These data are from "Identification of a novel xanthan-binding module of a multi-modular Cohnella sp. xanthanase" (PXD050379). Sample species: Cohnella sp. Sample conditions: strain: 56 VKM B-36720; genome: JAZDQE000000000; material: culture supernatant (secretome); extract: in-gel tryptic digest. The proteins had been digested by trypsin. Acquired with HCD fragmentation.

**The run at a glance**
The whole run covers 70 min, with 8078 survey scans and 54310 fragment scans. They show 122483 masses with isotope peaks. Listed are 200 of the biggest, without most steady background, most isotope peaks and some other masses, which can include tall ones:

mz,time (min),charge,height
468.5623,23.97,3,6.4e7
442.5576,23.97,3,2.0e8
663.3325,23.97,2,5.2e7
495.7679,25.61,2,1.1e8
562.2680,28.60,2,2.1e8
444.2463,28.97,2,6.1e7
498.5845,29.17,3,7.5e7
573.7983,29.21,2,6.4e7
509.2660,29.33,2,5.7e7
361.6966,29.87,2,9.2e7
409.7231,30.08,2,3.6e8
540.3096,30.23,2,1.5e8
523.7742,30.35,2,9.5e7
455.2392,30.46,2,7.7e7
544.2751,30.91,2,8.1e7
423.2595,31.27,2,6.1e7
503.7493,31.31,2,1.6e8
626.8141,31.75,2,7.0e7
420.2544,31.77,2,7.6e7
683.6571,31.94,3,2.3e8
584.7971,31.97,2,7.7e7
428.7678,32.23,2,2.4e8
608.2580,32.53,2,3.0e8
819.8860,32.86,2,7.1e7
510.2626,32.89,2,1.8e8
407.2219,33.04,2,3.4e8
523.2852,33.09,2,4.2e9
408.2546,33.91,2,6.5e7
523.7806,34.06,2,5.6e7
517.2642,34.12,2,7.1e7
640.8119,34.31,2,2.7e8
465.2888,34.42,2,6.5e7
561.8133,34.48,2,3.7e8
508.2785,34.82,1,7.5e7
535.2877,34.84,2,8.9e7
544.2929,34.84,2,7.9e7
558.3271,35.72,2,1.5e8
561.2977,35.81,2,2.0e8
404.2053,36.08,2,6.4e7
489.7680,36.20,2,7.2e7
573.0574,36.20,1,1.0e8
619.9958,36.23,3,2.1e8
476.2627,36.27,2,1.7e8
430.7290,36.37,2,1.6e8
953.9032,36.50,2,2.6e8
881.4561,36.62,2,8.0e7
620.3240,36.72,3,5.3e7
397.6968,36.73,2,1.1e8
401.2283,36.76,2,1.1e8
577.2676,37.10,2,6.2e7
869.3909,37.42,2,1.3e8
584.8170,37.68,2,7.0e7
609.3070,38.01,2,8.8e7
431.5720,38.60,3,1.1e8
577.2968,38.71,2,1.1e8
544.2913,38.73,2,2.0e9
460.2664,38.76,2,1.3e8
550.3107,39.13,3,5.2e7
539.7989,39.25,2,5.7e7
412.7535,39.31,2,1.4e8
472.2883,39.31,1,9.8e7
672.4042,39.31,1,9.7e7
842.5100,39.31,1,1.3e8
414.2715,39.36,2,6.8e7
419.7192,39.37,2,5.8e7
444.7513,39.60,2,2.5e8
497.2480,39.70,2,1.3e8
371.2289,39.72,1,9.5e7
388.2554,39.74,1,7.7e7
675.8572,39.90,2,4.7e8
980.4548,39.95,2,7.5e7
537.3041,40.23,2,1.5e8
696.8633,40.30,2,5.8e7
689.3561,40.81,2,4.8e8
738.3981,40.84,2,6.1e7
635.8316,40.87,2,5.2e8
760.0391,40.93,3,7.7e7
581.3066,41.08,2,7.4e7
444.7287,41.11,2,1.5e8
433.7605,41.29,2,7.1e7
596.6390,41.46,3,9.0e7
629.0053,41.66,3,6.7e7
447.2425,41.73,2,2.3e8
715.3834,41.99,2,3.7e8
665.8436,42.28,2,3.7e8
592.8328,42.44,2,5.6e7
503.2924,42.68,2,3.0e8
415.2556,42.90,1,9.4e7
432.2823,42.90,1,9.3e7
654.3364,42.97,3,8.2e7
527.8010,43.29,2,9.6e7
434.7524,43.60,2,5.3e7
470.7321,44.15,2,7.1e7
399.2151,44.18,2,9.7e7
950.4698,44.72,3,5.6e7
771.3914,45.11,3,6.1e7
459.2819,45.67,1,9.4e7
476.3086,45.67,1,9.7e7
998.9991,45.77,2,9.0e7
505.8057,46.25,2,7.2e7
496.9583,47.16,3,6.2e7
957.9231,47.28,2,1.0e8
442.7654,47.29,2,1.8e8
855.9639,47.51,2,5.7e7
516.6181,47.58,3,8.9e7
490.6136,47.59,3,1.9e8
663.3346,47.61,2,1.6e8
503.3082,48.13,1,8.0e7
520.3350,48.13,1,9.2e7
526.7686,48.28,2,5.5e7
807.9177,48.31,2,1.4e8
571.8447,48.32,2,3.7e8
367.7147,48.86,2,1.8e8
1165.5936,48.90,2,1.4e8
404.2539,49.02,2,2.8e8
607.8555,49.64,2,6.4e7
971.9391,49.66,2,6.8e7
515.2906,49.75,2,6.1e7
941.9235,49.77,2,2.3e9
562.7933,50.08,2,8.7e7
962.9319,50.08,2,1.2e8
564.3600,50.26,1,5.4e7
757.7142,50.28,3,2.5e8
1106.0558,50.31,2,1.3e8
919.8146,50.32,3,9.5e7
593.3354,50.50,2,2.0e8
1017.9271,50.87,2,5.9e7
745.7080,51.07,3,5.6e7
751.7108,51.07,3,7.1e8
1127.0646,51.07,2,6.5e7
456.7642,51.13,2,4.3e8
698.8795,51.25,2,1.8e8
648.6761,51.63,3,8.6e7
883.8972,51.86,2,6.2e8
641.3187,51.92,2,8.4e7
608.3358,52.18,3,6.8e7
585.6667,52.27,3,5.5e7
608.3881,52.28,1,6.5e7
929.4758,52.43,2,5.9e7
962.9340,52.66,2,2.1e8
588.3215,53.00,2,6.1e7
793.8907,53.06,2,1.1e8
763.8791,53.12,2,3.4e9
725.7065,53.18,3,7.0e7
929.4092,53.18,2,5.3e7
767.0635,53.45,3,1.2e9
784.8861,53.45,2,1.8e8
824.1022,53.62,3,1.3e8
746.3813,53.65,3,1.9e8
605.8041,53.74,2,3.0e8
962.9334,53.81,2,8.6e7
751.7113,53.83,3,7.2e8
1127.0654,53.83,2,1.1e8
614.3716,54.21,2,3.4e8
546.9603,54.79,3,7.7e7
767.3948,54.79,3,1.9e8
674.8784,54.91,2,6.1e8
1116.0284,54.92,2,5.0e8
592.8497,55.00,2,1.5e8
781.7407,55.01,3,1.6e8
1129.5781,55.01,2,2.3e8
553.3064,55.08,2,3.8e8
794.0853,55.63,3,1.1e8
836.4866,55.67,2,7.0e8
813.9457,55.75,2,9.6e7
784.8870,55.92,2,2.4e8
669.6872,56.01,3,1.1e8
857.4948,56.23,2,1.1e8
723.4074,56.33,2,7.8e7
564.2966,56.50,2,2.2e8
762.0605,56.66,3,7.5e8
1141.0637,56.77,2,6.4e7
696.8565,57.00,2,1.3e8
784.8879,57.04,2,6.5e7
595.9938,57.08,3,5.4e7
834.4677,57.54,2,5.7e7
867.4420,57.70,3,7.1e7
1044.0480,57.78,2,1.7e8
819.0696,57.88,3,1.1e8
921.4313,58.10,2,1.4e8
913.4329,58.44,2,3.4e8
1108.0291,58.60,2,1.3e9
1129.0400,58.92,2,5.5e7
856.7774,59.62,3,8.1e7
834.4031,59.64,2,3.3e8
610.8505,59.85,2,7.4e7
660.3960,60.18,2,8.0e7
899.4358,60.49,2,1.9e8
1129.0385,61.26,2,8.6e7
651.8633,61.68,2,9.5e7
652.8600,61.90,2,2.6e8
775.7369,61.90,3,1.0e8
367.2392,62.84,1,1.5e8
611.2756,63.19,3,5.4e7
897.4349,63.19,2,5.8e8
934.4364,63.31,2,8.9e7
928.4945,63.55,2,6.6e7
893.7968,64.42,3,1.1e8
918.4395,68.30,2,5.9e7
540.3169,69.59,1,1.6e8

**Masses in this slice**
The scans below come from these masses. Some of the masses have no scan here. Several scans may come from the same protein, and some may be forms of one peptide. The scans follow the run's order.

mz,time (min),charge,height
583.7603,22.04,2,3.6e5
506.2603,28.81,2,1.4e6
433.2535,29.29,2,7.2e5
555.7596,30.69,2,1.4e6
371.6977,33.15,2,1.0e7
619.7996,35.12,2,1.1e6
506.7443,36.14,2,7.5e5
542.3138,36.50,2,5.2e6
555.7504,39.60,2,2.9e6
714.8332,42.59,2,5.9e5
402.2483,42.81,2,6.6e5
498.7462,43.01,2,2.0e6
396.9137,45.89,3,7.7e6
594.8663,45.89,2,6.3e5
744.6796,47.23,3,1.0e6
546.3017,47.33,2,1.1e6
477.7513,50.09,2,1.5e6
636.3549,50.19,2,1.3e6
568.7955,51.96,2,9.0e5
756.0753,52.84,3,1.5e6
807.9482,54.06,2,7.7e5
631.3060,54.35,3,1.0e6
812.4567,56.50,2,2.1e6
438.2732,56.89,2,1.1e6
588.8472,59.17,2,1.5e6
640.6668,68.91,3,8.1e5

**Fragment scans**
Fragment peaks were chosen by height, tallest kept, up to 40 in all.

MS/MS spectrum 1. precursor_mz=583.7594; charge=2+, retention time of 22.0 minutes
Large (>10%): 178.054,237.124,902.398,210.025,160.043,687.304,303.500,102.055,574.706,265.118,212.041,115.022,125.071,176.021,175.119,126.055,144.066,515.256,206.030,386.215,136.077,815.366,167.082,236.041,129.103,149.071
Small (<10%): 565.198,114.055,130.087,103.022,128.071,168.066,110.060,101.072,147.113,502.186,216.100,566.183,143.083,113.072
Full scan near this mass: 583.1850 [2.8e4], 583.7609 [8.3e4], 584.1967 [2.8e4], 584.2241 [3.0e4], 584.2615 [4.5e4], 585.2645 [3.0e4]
Assigned peaks: 175.119 [y1+]; 386.215 [y3+]; 515.256 [y4+]; 687.304 [y6+]; 815.366 [y7+]; 902.398 [y8+]; 265.118 [b2+]; 237.124 [a2+]; 101.072 [immonium Q]; 102.055 [immonium E]; 136.077 [immonium Y]
Candidates:
1) TYSQGDEPNR [99%]
Protein: RNA-binding protein KhpB (jag, A0ABT6TRK1, Cohnella hashimotonis)

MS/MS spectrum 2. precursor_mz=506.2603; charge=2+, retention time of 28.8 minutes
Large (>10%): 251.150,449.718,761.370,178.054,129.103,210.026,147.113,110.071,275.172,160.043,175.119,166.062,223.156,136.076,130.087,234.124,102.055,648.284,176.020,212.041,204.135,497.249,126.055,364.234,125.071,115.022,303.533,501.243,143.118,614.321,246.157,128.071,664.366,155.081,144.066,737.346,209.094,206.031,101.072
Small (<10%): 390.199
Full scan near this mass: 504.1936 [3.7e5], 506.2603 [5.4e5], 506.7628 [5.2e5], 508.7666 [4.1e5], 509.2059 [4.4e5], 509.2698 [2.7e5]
Assigned peaks: 147.113 [y1+]; 204.135 [y2+]; 275.172 [y3+]; 390.199 [y4+]; 648.284 [y6+]; 761.370 [y7+]; 449.718 [y8++]; 251.150 [b2+]; 364.234 [b3+]; 737.346 [b6+]; 129.103 [y1-H2O+]; 130.087 [y1-NH3+]; 223.156 [a2+]; 497.249 [parent-H2O++]; 102.055 [immonium E]; 110.071 [immonium H]
Candidates:
1) LHLEEDAGK [99%]
Protein: Aspartyl/glutamyl-tRNA(Asn/Gln) amidotransferase subunit B (gatB, A0ABT6TKZ9, Cohnella hashimotonis)

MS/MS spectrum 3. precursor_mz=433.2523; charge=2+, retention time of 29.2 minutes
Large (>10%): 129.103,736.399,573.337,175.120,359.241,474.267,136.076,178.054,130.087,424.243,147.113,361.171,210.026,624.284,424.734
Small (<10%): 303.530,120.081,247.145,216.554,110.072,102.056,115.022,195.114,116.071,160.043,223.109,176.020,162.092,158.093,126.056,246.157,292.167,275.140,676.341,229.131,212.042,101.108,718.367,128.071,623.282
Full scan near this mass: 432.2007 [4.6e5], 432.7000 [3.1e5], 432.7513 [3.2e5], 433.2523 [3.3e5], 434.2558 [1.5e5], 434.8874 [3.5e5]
Assigned peaks: 175.120 [y1+]; 246.157 [y2+]; 359.241 [y3+]; 474.267 [y4+]; 573.337 [y5+]; 736.399 [y6+]; 292.167 [b2+]; 158.093 [y1-NH3+]; 229.131 [y2-NH3+]; 275.140 [b2-NH3+]; 101.108 [a1+]; 424.243 [parent-NH3++]; 136.076 [immonium Y]
Candidates:
1) KYVDIAR via the M+1 peak [99%]
Protein: Gfo/Idh/MocA family oxidoreductase (KB449_09760, A0ABT6TEJ9, Cohnella hashimotonis)

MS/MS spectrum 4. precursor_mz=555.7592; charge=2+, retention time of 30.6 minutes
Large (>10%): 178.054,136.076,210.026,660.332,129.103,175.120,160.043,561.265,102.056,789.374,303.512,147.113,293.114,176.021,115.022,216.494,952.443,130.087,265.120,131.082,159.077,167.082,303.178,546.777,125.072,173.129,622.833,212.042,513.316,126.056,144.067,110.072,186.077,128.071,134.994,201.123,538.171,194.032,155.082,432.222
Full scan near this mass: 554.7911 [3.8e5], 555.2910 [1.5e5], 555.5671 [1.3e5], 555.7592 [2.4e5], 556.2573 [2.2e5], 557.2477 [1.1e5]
Assigned peaks: 175.120 [y1+]; 303.178 [y3+]; 432.222 [y4+]; 561.265 [y5+]; 660.332 [y6+]; 789.374 [y7+]; 952.443 [y8+]; 159.077 [b2+]; 131.082 [a2+]; 102.056 [immonium E]; 136.076 [immonium Y]
Candidates:
1) SAYEVEEAGR [99%]
Protein: Methyl-accepting chemotaxis protein (KB449_17290, A0ABT6TKB3, Cohnella hashimotonis)

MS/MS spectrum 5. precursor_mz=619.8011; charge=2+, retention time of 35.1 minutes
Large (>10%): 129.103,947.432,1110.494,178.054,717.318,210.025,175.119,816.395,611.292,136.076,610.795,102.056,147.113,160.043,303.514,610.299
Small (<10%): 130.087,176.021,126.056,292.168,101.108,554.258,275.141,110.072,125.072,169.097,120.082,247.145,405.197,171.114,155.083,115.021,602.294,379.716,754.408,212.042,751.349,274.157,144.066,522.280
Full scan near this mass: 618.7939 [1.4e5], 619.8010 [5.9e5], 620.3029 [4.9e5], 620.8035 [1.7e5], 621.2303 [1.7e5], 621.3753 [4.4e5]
Assigned peaks: 175.119 [y1+]; 554.258 [y4+]; 717.318 [y5+]; 816.395 [y6+]; 947.432 [y7+]; 1110.494 [y8+]; 292.168 [b2+]; 522.280 [b4+]; 274.157 [b2-H2O+]; 275.141 [b2-NH3+]; 405.197 [b3-H2O+]; 101.108 [a1+]; 610.795 [parent-H2O++]; 611.292 [parent-NH3++]; 102.056 [immonium E]; 136.076 [immonium Y]
Candidates:
1) KYMVYYSER [99%]
Protein: Gfo/Idh/MocA family oxidoreductase (KB449_09760, A0ABT6TEJ9, Cohnella hashimotonis)

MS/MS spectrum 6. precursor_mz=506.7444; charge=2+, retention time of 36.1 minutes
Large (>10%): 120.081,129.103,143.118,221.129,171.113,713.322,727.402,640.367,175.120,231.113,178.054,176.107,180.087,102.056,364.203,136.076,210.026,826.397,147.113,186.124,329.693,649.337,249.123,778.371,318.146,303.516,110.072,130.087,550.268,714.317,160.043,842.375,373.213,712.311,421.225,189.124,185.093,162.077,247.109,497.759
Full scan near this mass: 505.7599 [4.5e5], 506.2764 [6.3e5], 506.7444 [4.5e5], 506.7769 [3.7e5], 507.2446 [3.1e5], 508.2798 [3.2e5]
Assigned peaks: 175.120 [y1+]; 421.225 [y3+]; 550.268 [y4+]; 842.375 [y6+]; 171.113 [b2+]; 649.337 [y5-CH4SO+]; 778.371 [y6-CH4SO+]; 143.118 [a2+]; 102.056 [immonium E]; 136.076 [immonium Y]
Candidates:
1) GLEYEVM(ox)R [99%]
Protein: Aspartyl/glutamyl-tRNA(Asn/Gln) amidotransferase subunit B (gatB, A0ABT6TKZ9, Cohnella hashimotonis)

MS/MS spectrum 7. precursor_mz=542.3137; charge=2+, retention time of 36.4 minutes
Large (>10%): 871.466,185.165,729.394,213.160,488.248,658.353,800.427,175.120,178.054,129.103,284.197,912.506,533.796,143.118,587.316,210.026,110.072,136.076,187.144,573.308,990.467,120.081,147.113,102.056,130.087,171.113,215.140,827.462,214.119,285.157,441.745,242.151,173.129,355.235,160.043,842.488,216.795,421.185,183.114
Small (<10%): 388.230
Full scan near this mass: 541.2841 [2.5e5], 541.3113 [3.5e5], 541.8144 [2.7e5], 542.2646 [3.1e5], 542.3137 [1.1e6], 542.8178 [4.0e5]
Assigned peaks: 175.120 [y1+]; 488.248 [y4+]; 587.316 [y5+]; 658.353 [y6+]; 729.394 [y7+]; 800.427 [y8+]; 871.466 [y9+]; 213.160 [b2+]; 284.197 [b3+]; 355.235 [b4+]; 285.157 [y5-H2O++]; 185.165 [a2+]; 533.796 [parent-NH3++]; 143.118 [int(VA-CO)]; 171.113 [int(VA)]; 214.119 [int(AAA)]; 242.151 [int(VAA)]; 102.056 [immonium E]
Candidates:
1) LVAAAAVPSER [99%]
Protein: Gfo/Idh/MocA family oxidoreductase (KB449_09760, A0ABT6TEJ9, Cohnella hashimotonis)

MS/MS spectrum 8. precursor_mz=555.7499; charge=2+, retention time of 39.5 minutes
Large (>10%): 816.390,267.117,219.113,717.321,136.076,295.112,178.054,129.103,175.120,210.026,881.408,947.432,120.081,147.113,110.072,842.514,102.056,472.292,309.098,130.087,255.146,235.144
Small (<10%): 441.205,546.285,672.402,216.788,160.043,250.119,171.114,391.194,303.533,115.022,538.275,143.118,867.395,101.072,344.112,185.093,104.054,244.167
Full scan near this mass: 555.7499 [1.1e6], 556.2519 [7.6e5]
Relative to scan 5, this peptide measures about 128.10 Da lighter. The peaks in common include scan 5's y1+, y5+, y6+ and y7+.
Assigned peaks: 175.120 [y1+]; 391.194 [y3+]; 717.321 [y5+]; 816.390 [y6+]; 947.432 [y7+]; 295.112 [b2+]; 267.117 [a2+]; 102.056 [immonium E]; 104.054 [immonium M]; 136.076 [immonium Y]
Candidates:
1) YMVYYSER [99%]
Protein: Gfo/Idh/MocA family oxidoreductase (KB449_09760, A0ABT6TEJ9, Cohnella hashimotonis)

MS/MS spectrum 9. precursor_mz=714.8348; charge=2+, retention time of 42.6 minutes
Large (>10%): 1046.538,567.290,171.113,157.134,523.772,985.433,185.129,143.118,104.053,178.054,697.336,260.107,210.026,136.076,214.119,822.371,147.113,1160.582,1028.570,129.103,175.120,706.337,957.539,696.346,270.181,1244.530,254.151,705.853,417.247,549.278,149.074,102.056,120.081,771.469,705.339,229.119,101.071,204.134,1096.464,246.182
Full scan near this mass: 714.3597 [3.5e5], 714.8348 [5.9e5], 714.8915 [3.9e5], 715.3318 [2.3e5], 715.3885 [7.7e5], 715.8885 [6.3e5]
Assigned peaks: 147.113 [y1+]; 246.182 [y2+]; 822.371 [y7+]; 985.433 [y8+]; 1244.530 [y10+]; 185.129 [b2+]; 129.103 [y1-H2O+]; 1096.464 [y9-NH3+]; 157.134 [a2+]; 101.071 [immonium Q]; 104.053 [immonium M]; 136.076 [immonium Y]
Candidates:
1) AIMQYC(cam)DVSDVK [90%]
Protein: Aspartyl/glutamyl-tRNA(Asn/Gln) amidotransferase subunit B (gatB, A0ABT6TKZ9, Cohnella hashimotonis)

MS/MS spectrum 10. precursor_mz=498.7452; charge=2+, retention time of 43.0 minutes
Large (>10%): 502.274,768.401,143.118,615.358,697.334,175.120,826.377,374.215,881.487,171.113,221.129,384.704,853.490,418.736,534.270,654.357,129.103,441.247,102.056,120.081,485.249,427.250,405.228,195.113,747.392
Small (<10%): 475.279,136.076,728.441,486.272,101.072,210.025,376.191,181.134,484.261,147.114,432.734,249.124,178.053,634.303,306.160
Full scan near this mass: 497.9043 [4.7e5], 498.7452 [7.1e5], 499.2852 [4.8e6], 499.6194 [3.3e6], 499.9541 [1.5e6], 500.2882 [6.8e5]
Against scan 6, the neutral mass is about 16.00 Da lighter. The peaks in common include that scan's b2+ and y1+. Moved by the same mass: that scan's y3+ to 405.228, y4+ to 534.270, y6+ to 826.377.
Assigned peaks: 175.120 [y1+]; 306.160 [y2+]; 405.228 [y3+]; 534.270 [y4+]; 697.334 [y5+]; 826.377 [y6+]; 171.113 [b2+]; 143.118 [a2+]; 102.056 [immonium E]; 136.076 [immonium Y]
Candidates:
1) GLEYEVMR [99%]
Protein: Aspartyl/glutamyl-tRNA(Asn/Gln) amidotransferase subunit B (gatB, A0ABT6TKZ9, Cohnella hashimotonis)

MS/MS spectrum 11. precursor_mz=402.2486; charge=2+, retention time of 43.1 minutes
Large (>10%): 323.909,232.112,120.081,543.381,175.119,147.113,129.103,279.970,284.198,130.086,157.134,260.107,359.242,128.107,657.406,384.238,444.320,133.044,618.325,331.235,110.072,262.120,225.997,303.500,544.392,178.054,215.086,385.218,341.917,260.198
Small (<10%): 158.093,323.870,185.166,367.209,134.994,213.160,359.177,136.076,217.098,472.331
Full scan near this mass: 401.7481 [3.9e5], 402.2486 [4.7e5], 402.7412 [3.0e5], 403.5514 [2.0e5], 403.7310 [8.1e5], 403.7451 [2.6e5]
Assigned peaks: 147.113 [y1+]; 260.198 [y2+]; 331.235 [y3+]; 444.320 [y4+]; 260.107 [b2+]; 359.177 [b3+]; 129.103 [y1-H2O+]; 130.086 [y1-NH3+]; 133.044 [a1+]; 232.112 [a2+]; 284.198 [int(VIA)]
Candidates:
1) C(cam)VVIAIK via the M+1 peak [99%]
Protein: RNA-binding protein KhpB (jag, A0ABT6TRK1, Cohnella hashimotonis)

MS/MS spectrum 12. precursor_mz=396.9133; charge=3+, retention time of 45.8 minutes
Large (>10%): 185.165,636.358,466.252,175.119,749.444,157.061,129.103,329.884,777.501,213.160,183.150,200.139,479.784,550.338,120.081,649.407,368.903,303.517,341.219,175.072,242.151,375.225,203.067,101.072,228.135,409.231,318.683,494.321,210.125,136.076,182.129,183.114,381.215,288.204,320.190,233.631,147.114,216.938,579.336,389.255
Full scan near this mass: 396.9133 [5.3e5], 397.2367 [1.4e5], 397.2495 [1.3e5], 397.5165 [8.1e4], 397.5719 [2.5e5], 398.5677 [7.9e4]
Assigned peaks: 175.119 [y1+]; 409.231 [y3+]; 466.252 [y4+]; 233.631 [y4++]; 579.336 [y5+]; 636.358 [y6+]; 318.683 [y6++]; 749.444 [y7+]; 375.225 [y7++]; 213.160 [b2+]; 341.219 [b3+]; 185.165 [a2+]; 200.139 [int(QV-CO)]; 228.135 [int(QV)]; 242.151 [int(LQ)]; 101.072 [immonium Q]
Candidates:
1) VLQVIGLGPHR [99%]
Protein: Gfo/Idh/MocA family oxidoreductase (KB449_09760, A0ABT6TEJ9, Cohnella hashimotonis)

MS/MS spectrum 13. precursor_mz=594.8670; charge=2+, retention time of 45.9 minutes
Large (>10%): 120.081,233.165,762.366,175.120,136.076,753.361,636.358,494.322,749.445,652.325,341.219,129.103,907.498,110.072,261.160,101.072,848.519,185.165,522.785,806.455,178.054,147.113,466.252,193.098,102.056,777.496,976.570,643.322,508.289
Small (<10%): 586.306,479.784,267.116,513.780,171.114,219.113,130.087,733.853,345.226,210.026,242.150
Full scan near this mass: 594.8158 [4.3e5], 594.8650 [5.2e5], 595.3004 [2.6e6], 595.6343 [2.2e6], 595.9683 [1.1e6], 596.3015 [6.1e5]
Same neutral mass as scan 12, at another charge and at about the same time. Recurring here: that scan's b3+, y1+, y4+, y6+ and y7+.
Assigned peaks: 175.120 [y1+]; 466.252 [y4+]; 636.358 [y6+]; 749.445 [y7+]; 848.519 [y8+]; 976.570 [y9+]; 341.219 [b3+]; 185.165 [a2+]; 101.072 [immonium Q]; 110.072 [immonium H]
Candidates:
1) VLQVIGLGPHR [99%]
Protein: Gfo/Idh/MocA family oxidoreductase (KB449_09760, A0ABT6TEJ9, Cohnella hashimotonis)
Probably co-isolated: FIGYSGDHTNALYAVR (3+, m/z 595.30): 261.160 [b2+]; 345.226 [y3+]; 508.289 [y4+]; 806.455 [y7+]; 907.498 [y8+]

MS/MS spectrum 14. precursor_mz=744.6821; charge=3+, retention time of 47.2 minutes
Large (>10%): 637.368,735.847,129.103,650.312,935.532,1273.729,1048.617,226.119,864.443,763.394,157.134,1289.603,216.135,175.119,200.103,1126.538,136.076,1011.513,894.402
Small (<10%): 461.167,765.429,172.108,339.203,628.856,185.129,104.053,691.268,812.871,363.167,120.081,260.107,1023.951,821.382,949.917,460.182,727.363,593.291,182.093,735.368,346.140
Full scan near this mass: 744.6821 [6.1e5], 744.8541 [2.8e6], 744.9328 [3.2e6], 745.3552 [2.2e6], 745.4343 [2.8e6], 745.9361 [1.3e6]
Assigned peaks: 175.119 [y1+]; 821.382 [y7+]; 812.871 [y14++]; 894.402 [y15++]; 1023.951 [y17++]; 185.129 [b2+]; 949.917 [y16-NH3++]; 157.134 [a2+]; 104.053 [immonium M]; 136.076 [immonium Y]
Candidates:
1) AIMQYC(cam)DVSDVKMEEGSLR via the M+1 peak [90%]
Protein: Aspartyl/glutamyl-tRNA(Asn/Gln) amidotransferase subunit B (gatB, A0ABT6TKZ9, Cohnella hashimotonis)

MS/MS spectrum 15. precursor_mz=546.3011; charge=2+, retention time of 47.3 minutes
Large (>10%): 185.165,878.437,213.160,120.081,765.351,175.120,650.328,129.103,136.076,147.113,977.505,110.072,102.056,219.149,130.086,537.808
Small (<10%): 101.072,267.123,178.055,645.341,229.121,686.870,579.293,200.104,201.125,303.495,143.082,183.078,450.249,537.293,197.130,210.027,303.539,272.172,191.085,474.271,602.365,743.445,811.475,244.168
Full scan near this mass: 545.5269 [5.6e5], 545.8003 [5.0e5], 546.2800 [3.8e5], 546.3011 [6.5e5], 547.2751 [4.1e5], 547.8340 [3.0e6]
Assigned peaks: 175.120 [y1+]; 450.249 [y3+]; 579.293 [y4+]; 650.328 [y5+]; 765.351 [y6+]; 878.437 [y7+]; 977.505 [y8+]; 213.160 [b2+]; 185.165 [a2+]; 537.293 [parent-NH3++]; 201.125 [int(LD-CO)]; 229.121 [int(LD)]; 101.072 [immonium Q]; 102.056 [immonium E]; 120.081 [immonium F]
Candidates:
1) IVLDAEQFR via the M+1 peak [99%]
Protein: RNA-binding protein KhpB (jag, A0ABT6TRK1, Cohnella hashimotonis)

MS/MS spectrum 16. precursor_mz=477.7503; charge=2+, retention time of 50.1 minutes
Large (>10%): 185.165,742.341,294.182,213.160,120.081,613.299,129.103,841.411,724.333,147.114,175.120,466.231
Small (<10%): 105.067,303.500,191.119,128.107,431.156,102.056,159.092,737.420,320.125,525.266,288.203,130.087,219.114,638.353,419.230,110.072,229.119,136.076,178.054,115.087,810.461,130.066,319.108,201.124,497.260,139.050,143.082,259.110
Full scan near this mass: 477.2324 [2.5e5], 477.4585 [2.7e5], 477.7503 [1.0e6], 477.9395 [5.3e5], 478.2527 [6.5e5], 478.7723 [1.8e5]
Assigned peaks: 147.114 [y1+]; 294.182 [y2+]; 466.231 [y4+]; 613.299 [y5+]; 742.341 [y6+]; 841.411 [y7+]; 213.160 [b2+]; 129.103 [y1-H2O+]; 130.087 [y1-NH3+]; 724.333 [y6-H2O+]; 185.165 [a2+]; 201.124 [int(VE-CO)]; 229.119 [int(VE)]; 320.125 [int(FGD)]; 102.056 [immonium E]; 120.081 [immonium F]
Candidates:
1) LVEFGDFK [99%]
Protein: Thioredoxin domain-containing protein (KB449_16565, A0ABT6TID3, Cohnella hashimotonis)

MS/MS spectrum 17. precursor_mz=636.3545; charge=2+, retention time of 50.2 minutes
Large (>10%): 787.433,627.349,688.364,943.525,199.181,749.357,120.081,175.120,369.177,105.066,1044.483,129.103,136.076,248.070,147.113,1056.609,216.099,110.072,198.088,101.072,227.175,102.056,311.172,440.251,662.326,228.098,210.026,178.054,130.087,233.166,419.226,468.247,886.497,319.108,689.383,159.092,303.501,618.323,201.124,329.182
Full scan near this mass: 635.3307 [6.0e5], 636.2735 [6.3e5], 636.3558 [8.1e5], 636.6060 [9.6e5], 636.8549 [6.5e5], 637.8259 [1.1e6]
Assigned peaks: 175.120 [y1+]; 688.364 [y6+]; 787.433 [y7+]; 886.497 [y8+]; 943.525 [y9+]; 1056.609 [y10+]; 216.099 [b2+]; 329.182 [b3+]; 198.088 [b2-H2O+]; 311.172 [b3-H2O+]; 369.177 [b4-NH3+]; 468.247 [b5-NH3+]; 101.072 [a1+]; 627.349 [parent-H2O++]; 201.124 [int(SI)]; 102.056 [immonium E]
Candidates:
1) QSIGVVGEIVDR [99%]
Protein: Methyl-accepting chemotaxis protein (KB449_17290, A0ABT6TKB3, Cohnella hashimotonis)

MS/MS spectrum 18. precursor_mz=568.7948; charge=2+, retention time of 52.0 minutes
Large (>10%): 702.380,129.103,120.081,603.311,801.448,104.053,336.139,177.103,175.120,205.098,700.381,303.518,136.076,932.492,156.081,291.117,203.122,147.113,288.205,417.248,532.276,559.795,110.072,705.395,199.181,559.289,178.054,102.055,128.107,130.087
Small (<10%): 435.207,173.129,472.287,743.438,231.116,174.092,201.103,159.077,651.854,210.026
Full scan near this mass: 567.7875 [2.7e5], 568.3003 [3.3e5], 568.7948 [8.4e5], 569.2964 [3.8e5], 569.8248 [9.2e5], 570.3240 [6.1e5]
Assigned peaks: 175.120 [y1+]; 288.205 [y2+]; 417.248 [y3+]; 532.276 [y4+]; 603.311 [y5+]; 702.380 [y6+]; 801.448 [y7+]; 932.492 [y8+]; 205.098 [b2+]; 336.139 [b3+]; 435.207 [b4+]; 177.103 [a2+]; 559.795 [parent-H2O++]; 203.122 [int(MV-CO)]; 231.116 [int(MV)]; 102.055 [immonium E]; 104.053 [immonium M]; 120.081 [immonium F]
Candidates:
1) GFMVVADEIR [99%]
Protein: Methyl-accepting chemotaxis protein (KB449_17290, A0ABT6TKB3, Cohnella hashimotonis)

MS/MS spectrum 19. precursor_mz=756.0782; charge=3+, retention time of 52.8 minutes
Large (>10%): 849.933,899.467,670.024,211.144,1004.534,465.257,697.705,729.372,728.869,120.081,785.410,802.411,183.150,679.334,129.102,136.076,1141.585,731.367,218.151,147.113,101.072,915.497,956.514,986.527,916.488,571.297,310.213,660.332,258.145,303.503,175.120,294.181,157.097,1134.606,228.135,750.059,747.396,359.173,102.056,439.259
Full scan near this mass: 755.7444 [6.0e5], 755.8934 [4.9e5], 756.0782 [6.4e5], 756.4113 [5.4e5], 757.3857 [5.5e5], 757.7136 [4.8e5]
Assigned peaks: 147.113 [y1+]; 218.151 [y2+]; 465.257 [y8++]; 1141.585 [y10+]; 571.297 [y10++]; 679.334 [y12++]; 728.869 [y13++]; 785.410 [y14++]; 849.933 [y15++]; 899.467 [y16++]; 1004.534 [y18++]; 670.024 [y18+++]; 157.097 [b2+]; 258.145 [b3+]; 129.102 [a2+]; 750.059 [parent-NH3+++]; 183.150 [int(PL-CO)]; 211.144 [int(PL)]; 310.213 [int(PLV)]; 439.259 [int(PLVE)]; 102.056 [immonium E]; 729.372 [y13++ iso1]
Candidates:
1) VGTPLVEIVSEPDIRSPEEAK via the M+1 peak [99%]
Protein: Aspartyl/glutamyl-tRNA(Asn/Gln) amidotransferase subunit B (gatB, A0ABT6TKZ9, Cohnella hashimotonis)

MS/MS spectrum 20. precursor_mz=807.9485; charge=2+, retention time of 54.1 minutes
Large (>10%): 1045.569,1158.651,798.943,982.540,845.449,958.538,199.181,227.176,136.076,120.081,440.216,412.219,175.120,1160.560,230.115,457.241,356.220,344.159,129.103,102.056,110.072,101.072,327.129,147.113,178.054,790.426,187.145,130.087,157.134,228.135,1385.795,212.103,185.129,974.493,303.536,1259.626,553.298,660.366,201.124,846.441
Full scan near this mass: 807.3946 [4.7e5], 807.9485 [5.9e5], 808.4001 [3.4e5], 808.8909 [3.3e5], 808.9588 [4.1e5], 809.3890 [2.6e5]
Assigned peaks: 175.120 [y1+]; 660.366 [y6+]; 845.449 [y8+]; 958.538 [y9+]; 1045.569 [y10+]; 1158.651 [y11+]; 1385.795 [y13+]; 230.115 [b2+]; 344.159 [b3+]; 457.241 [b4+]; 212.103 [b2-H2O+]; 327.129 [b3-NH3+]; 440.216 [b4-NH3+]; 553.298 [b5-NH3+]; 101.072 [a1+]; 798.943 [parent-H2O++]; 199.181 [int(IL-CO)]; 201.124 [int(LS)]; 227.176 [int(IL)]; 228.135 [int(NI)]; 102.056 [immonium E]
Candidates:
1) QTNILSLNATIEAAR [99%]
Protein: Methyl-accepting chemotaxis protein (KB449_17290, A0ABT6TKB3, Cohnella hashimotonis)

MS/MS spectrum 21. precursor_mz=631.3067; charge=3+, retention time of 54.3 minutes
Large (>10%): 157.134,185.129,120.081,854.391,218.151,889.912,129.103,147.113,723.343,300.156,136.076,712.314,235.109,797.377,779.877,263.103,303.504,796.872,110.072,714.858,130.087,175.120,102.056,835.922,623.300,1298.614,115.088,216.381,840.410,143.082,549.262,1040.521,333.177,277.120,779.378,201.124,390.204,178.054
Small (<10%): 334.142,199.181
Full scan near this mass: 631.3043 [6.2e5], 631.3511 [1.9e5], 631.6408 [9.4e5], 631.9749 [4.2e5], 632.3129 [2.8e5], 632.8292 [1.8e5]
Assigned peaks: 147.113 [y1+]; 218.151 [y2+]; 333.177 [y3+]; 712.314 [y6+]; 840.410 [y7+]; 1040.521 [y9+]; 1298.614 [y11+]; 796.872 [y13++]; 854.391 [y14++]; 889.912 [y15++]; 185.129 [b2+]; 300.156 [b3+]; 723.343 [b6+]; 129.103 [y1-H2O+]; 130.087 [y1-NH3+]; 201.124 [y2-NH3+]; 157.134 [a2+]; 235.109 [int(DF-CO)]; 263.103 [int(DF)]; 277.120 [int(FE)]; 334.142 [int(ADF)]; 102.056 [immonium E]; 120.081 [immonium F]; 136.076 [immonium Y]; 797.377 [y13++ iso1]
Candidates:
1) LADFFEESLKYTDDAK [99%]
Protein: Aspartyl/glutamyl-tRNA(Asn/Gln) amidotransferase subunit B (gatB, A0ABT6TKZ9, Cohnella hashimotonis)

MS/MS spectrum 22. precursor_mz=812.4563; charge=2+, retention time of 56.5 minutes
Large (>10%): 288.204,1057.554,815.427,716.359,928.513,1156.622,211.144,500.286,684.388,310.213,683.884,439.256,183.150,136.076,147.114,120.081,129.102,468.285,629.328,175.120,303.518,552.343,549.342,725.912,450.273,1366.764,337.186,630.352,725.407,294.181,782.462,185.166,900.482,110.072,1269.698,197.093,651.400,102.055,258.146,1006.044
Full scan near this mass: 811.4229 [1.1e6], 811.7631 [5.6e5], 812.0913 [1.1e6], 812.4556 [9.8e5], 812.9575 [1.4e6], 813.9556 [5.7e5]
Assigned peaks: 175.120 [y1+]; 288.204 [y2+]; 500.286 [y4+]; 629.328 [y5+]; 716.359 [y6+]; 815.427 [y7+]; 928.513 [y8+]; 1057.554 [y9+]; 1156.622 [y10+]; 1269.698 [y11+]; 1366.764 [y12+]; 683.884 [y12++]; 258.146 [b3+]; 468.285 [b5+]; 725.407 [y13-H2O++]; 337.186 [b4-H2O+]; 450.273 [b5-H2O+]; 549.342 [b6-H2O+]; 129.102 [a2+]; 183.150 [int(PL-CO)]; 211.144 [int(PL)]; 310.213 [int(PLV)]; 439.256 [int(PLVE)]; 552.343 [int(PLVEI)]; 102.055 [immonium E]; 684.388 [y12++ iso1]; 725.912 [y13-H2O++ iso1]
Candidates:
1) VGTPLVEIVSEPDIR [99%]
Protein: Aspartyl/glutamyl-tRNA(Asn/Gln) amidotransferase subunit B (gatB, A0ABT6TKZ9, Cohnella hashimotonis)

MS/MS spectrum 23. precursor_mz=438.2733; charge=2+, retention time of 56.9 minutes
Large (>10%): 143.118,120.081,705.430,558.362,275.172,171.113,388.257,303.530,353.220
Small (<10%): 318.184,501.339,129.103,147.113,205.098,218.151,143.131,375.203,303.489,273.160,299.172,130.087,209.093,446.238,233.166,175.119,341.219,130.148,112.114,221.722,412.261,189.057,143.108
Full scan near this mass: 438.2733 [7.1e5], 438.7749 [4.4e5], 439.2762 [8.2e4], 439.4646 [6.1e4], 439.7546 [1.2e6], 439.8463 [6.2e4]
Assigned peaks: 147.113 [y1+]; 218.151 [y2+]; 275.172 [y3+]; 388.257 [y4+]; 501.339 [y5+]; 558.362 [y6+]; 705.430 [y7+]; 353.220 [y7++]; 171.113 [b2+]; 318.184 [b3+]; 375.203 [b4+]; 129.103 [y1-H2O+]; 130.087 [y1-NH3+]; 143.118 [a2+]; 205.098 [int(FG)]; 341.219 [int(GLIG)]; 120.081 [immonium F]
Candidates:
1) GLFGLIGAK [99%]
Protein: RNA-binding protein KhpB (jag, A0ABT6TRK1, Cohnella hashimotonis)

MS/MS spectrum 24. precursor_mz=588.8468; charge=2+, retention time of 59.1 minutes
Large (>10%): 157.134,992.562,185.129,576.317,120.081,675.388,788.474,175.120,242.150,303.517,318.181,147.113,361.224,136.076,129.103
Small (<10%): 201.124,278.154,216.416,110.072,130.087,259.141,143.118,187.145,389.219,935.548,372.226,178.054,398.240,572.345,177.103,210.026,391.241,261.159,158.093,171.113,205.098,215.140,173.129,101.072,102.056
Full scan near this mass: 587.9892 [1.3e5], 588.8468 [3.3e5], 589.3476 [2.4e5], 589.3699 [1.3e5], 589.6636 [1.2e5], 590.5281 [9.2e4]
Assigned peaks: 147.113 [y1+]; 278.154 [y2+]; 391.241 [y3+]; 576.317 [y5+]; 675.388 [y6+]; 788.474 [y7+]; 935.548 [y8+]; 992.562 [y9+]; 185.129 [b2+]; 242.150 [b3+]; 389.219 [b4+]; 129.103 [y1-H2O+]; 130.087 [y1-NH3+]; 157.134 [a2+]; 361.224 [a4+]; 143.118 [int(IG-CO)]; 171.113 [int(IG)]; 177.103 [int(GF-CO)]; 205.098 [int(GF)]; 261.159 [int(FL)]; 318.181 [int(IGF)]; 398.240 [int(LVGQ)]; 101.072 [immonium Q]; 120.081 [immonium F]
Candidates:
1) AIGFLVGQIMK [99%]
Protein: Aspartyl/glutamyl-tRNA(Asn/Gln) amidotransferase subunit B (gatB, A0ABT6TKZ9, Cohnella hashimotonis)

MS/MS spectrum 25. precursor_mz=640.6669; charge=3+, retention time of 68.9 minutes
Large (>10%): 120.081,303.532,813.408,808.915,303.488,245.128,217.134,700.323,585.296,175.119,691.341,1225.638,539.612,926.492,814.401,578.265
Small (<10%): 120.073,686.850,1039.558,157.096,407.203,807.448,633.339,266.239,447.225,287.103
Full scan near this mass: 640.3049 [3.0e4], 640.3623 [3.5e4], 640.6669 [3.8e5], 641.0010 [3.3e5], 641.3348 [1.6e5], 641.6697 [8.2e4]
Assigned peaks: 175.119 [y1+]; 585.296 [y4+]; 700.323 [y5+]; 813.408 [y6+]; 407.203 [y6++]; 926.492 [y7+]; 1039.558 [y8+]; 1225.638 [y10+]; 686.850 [y11++]; 808.915 [y13++]; 539.612 [y13+++]; 157.096 [b2+]; 217.134 [int(FP-CO)]; 245.128 [int(FP)]; 447.225 [int(FGEL)]; 578.265 [int(PFFGE)]; 691.341 [int(PFFGEL)]; 120.081 [immonium F]
Candidates:
1) VGFPFFGELILDC(cam)IHR [99%]
Protein: Gfo/Idh/MocA family oxidoreductase (KB449_09760, A0ABT6TEJ9, Cohnella hashimotonis)

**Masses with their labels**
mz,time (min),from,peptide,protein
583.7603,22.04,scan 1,TYSQGDEPNR,jag
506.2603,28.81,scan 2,LHLEEDAGK,gatB
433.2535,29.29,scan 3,KYVDIAR via the M+1 peak,Gfo/Idh/MocA family oxidoreductase (A0ABT6TEJ9)
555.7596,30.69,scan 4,SAYEVEEAGR,Methyl-accepting chemotaxis protein (A0ABT6TKB3)
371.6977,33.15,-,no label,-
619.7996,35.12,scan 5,KYMVYYSER,Gfo/Idh/MocA family oxidoreductase (A0ABT6TEJ9)
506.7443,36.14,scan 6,GLEYEVM(ox)R,gatB
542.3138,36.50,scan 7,LVAAAAVPSER,Gfo/Idh/MocA family oxidoreductase (A0ABT6TEJ9)
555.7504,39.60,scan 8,YMVYYSER,Gfo/Idh/MocA family oxidoreductase (A0ABT6TEJ9)
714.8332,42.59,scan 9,AIMQYC(cam)DVSDVK,gatB
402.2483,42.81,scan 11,C(cam)VVIAIK via the M+1 peak,jag
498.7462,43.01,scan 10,GLEYEVMR,gatB
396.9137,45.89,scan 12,VLQVIGLGPHR,Gfo/Idh/MocA family oxidoreductase (A0ABT6TEJ9)
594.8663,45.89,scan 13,VLQVIGLGPHR,Gfo/Idh/MocA family oxidoreductase (A0ABT6TEJ9)
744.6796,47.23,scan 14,AIMQYC(cam)DVSDVKMEEGSLR via the M+1 peak,gatB
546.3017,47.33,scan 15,IVLDAEQFR via the M+1 peak,jag
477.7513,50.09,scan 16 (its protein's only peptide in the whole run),LVEFGDFK,Thioredoxin domain-containing protein (A0ABT6TID3) (rests on one peptide)
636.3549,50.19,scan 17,QSIGVVGEIVDR,Methyl-accepting chemotaxis protein (A0ABT6TKB3)
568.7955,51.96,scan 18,GFMVVADEIR,Methyl-accepting chemotaxis protein (A0ABT6TKB3)
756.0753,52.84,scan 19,VGTPLVEIVSEPDIRSPEEAK via the M+1 peak,gatB
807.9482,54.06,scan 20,QTNILSLNATIEAAR,Methyl-accepting chemotaxis protein (A0ABT6TKB3)
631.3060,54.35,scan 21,LADFFEESLKYTDDAK,gatB
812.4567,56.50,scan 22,VGTPLVEIVSEPDIR,gatB
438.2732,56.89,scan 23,GLFGLIGAK,jag
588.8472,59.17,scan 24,AIGFLVGQIMK,gatB
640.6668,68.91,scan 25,VGFPFFGELILDC(cam)IHR,Gfo/Idh/MocA family oxidoreductase (A0ABT6TEJ9)

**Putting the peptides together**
- Scans 1, 11, 15 and 23: 4 peptides of RNA-binding protein KhpB (jag, A0ABT6TRK1, Cohnella hashimotonis). These scans cover residues 40-48, 131-139 and 189-205 of its 205 residues.
- Scans 2, 6, 9, 10, 14, 19, 21, 22 and 24: 8 peptides of Aspartyl/glutamyl-tRNA(Asn/Gln) amidotransferase subunit B (gatB, A0ABT6TKZ9, Cohnella hashimotonis). These scans cover residues 125-133, 150-170, 178-196, 229-236, 329-344 and 449-459 of its 481 residues.
- Scans 3, 5, 7, 8, 12, 13 and 25: 6 peptides of Gfo/Idh/MocA family oxidoreductase (KB449_09760, A0ABT6TEJ9, Cohnella hashimotonis). These scans cover residues 91-101, 141-149, 170-180, 287-293 and 317-332 of its 359 residues.
- Scans 4, 17, 18 and 20: 4 peptides of Methyl-accepting chemotaxis protein (KB449_17290, A0ABT6TKB3, Cohnella hashimotonis). These scans cover residues 479-488, 538-552, 559-568 and 576-587 of its 710 residues.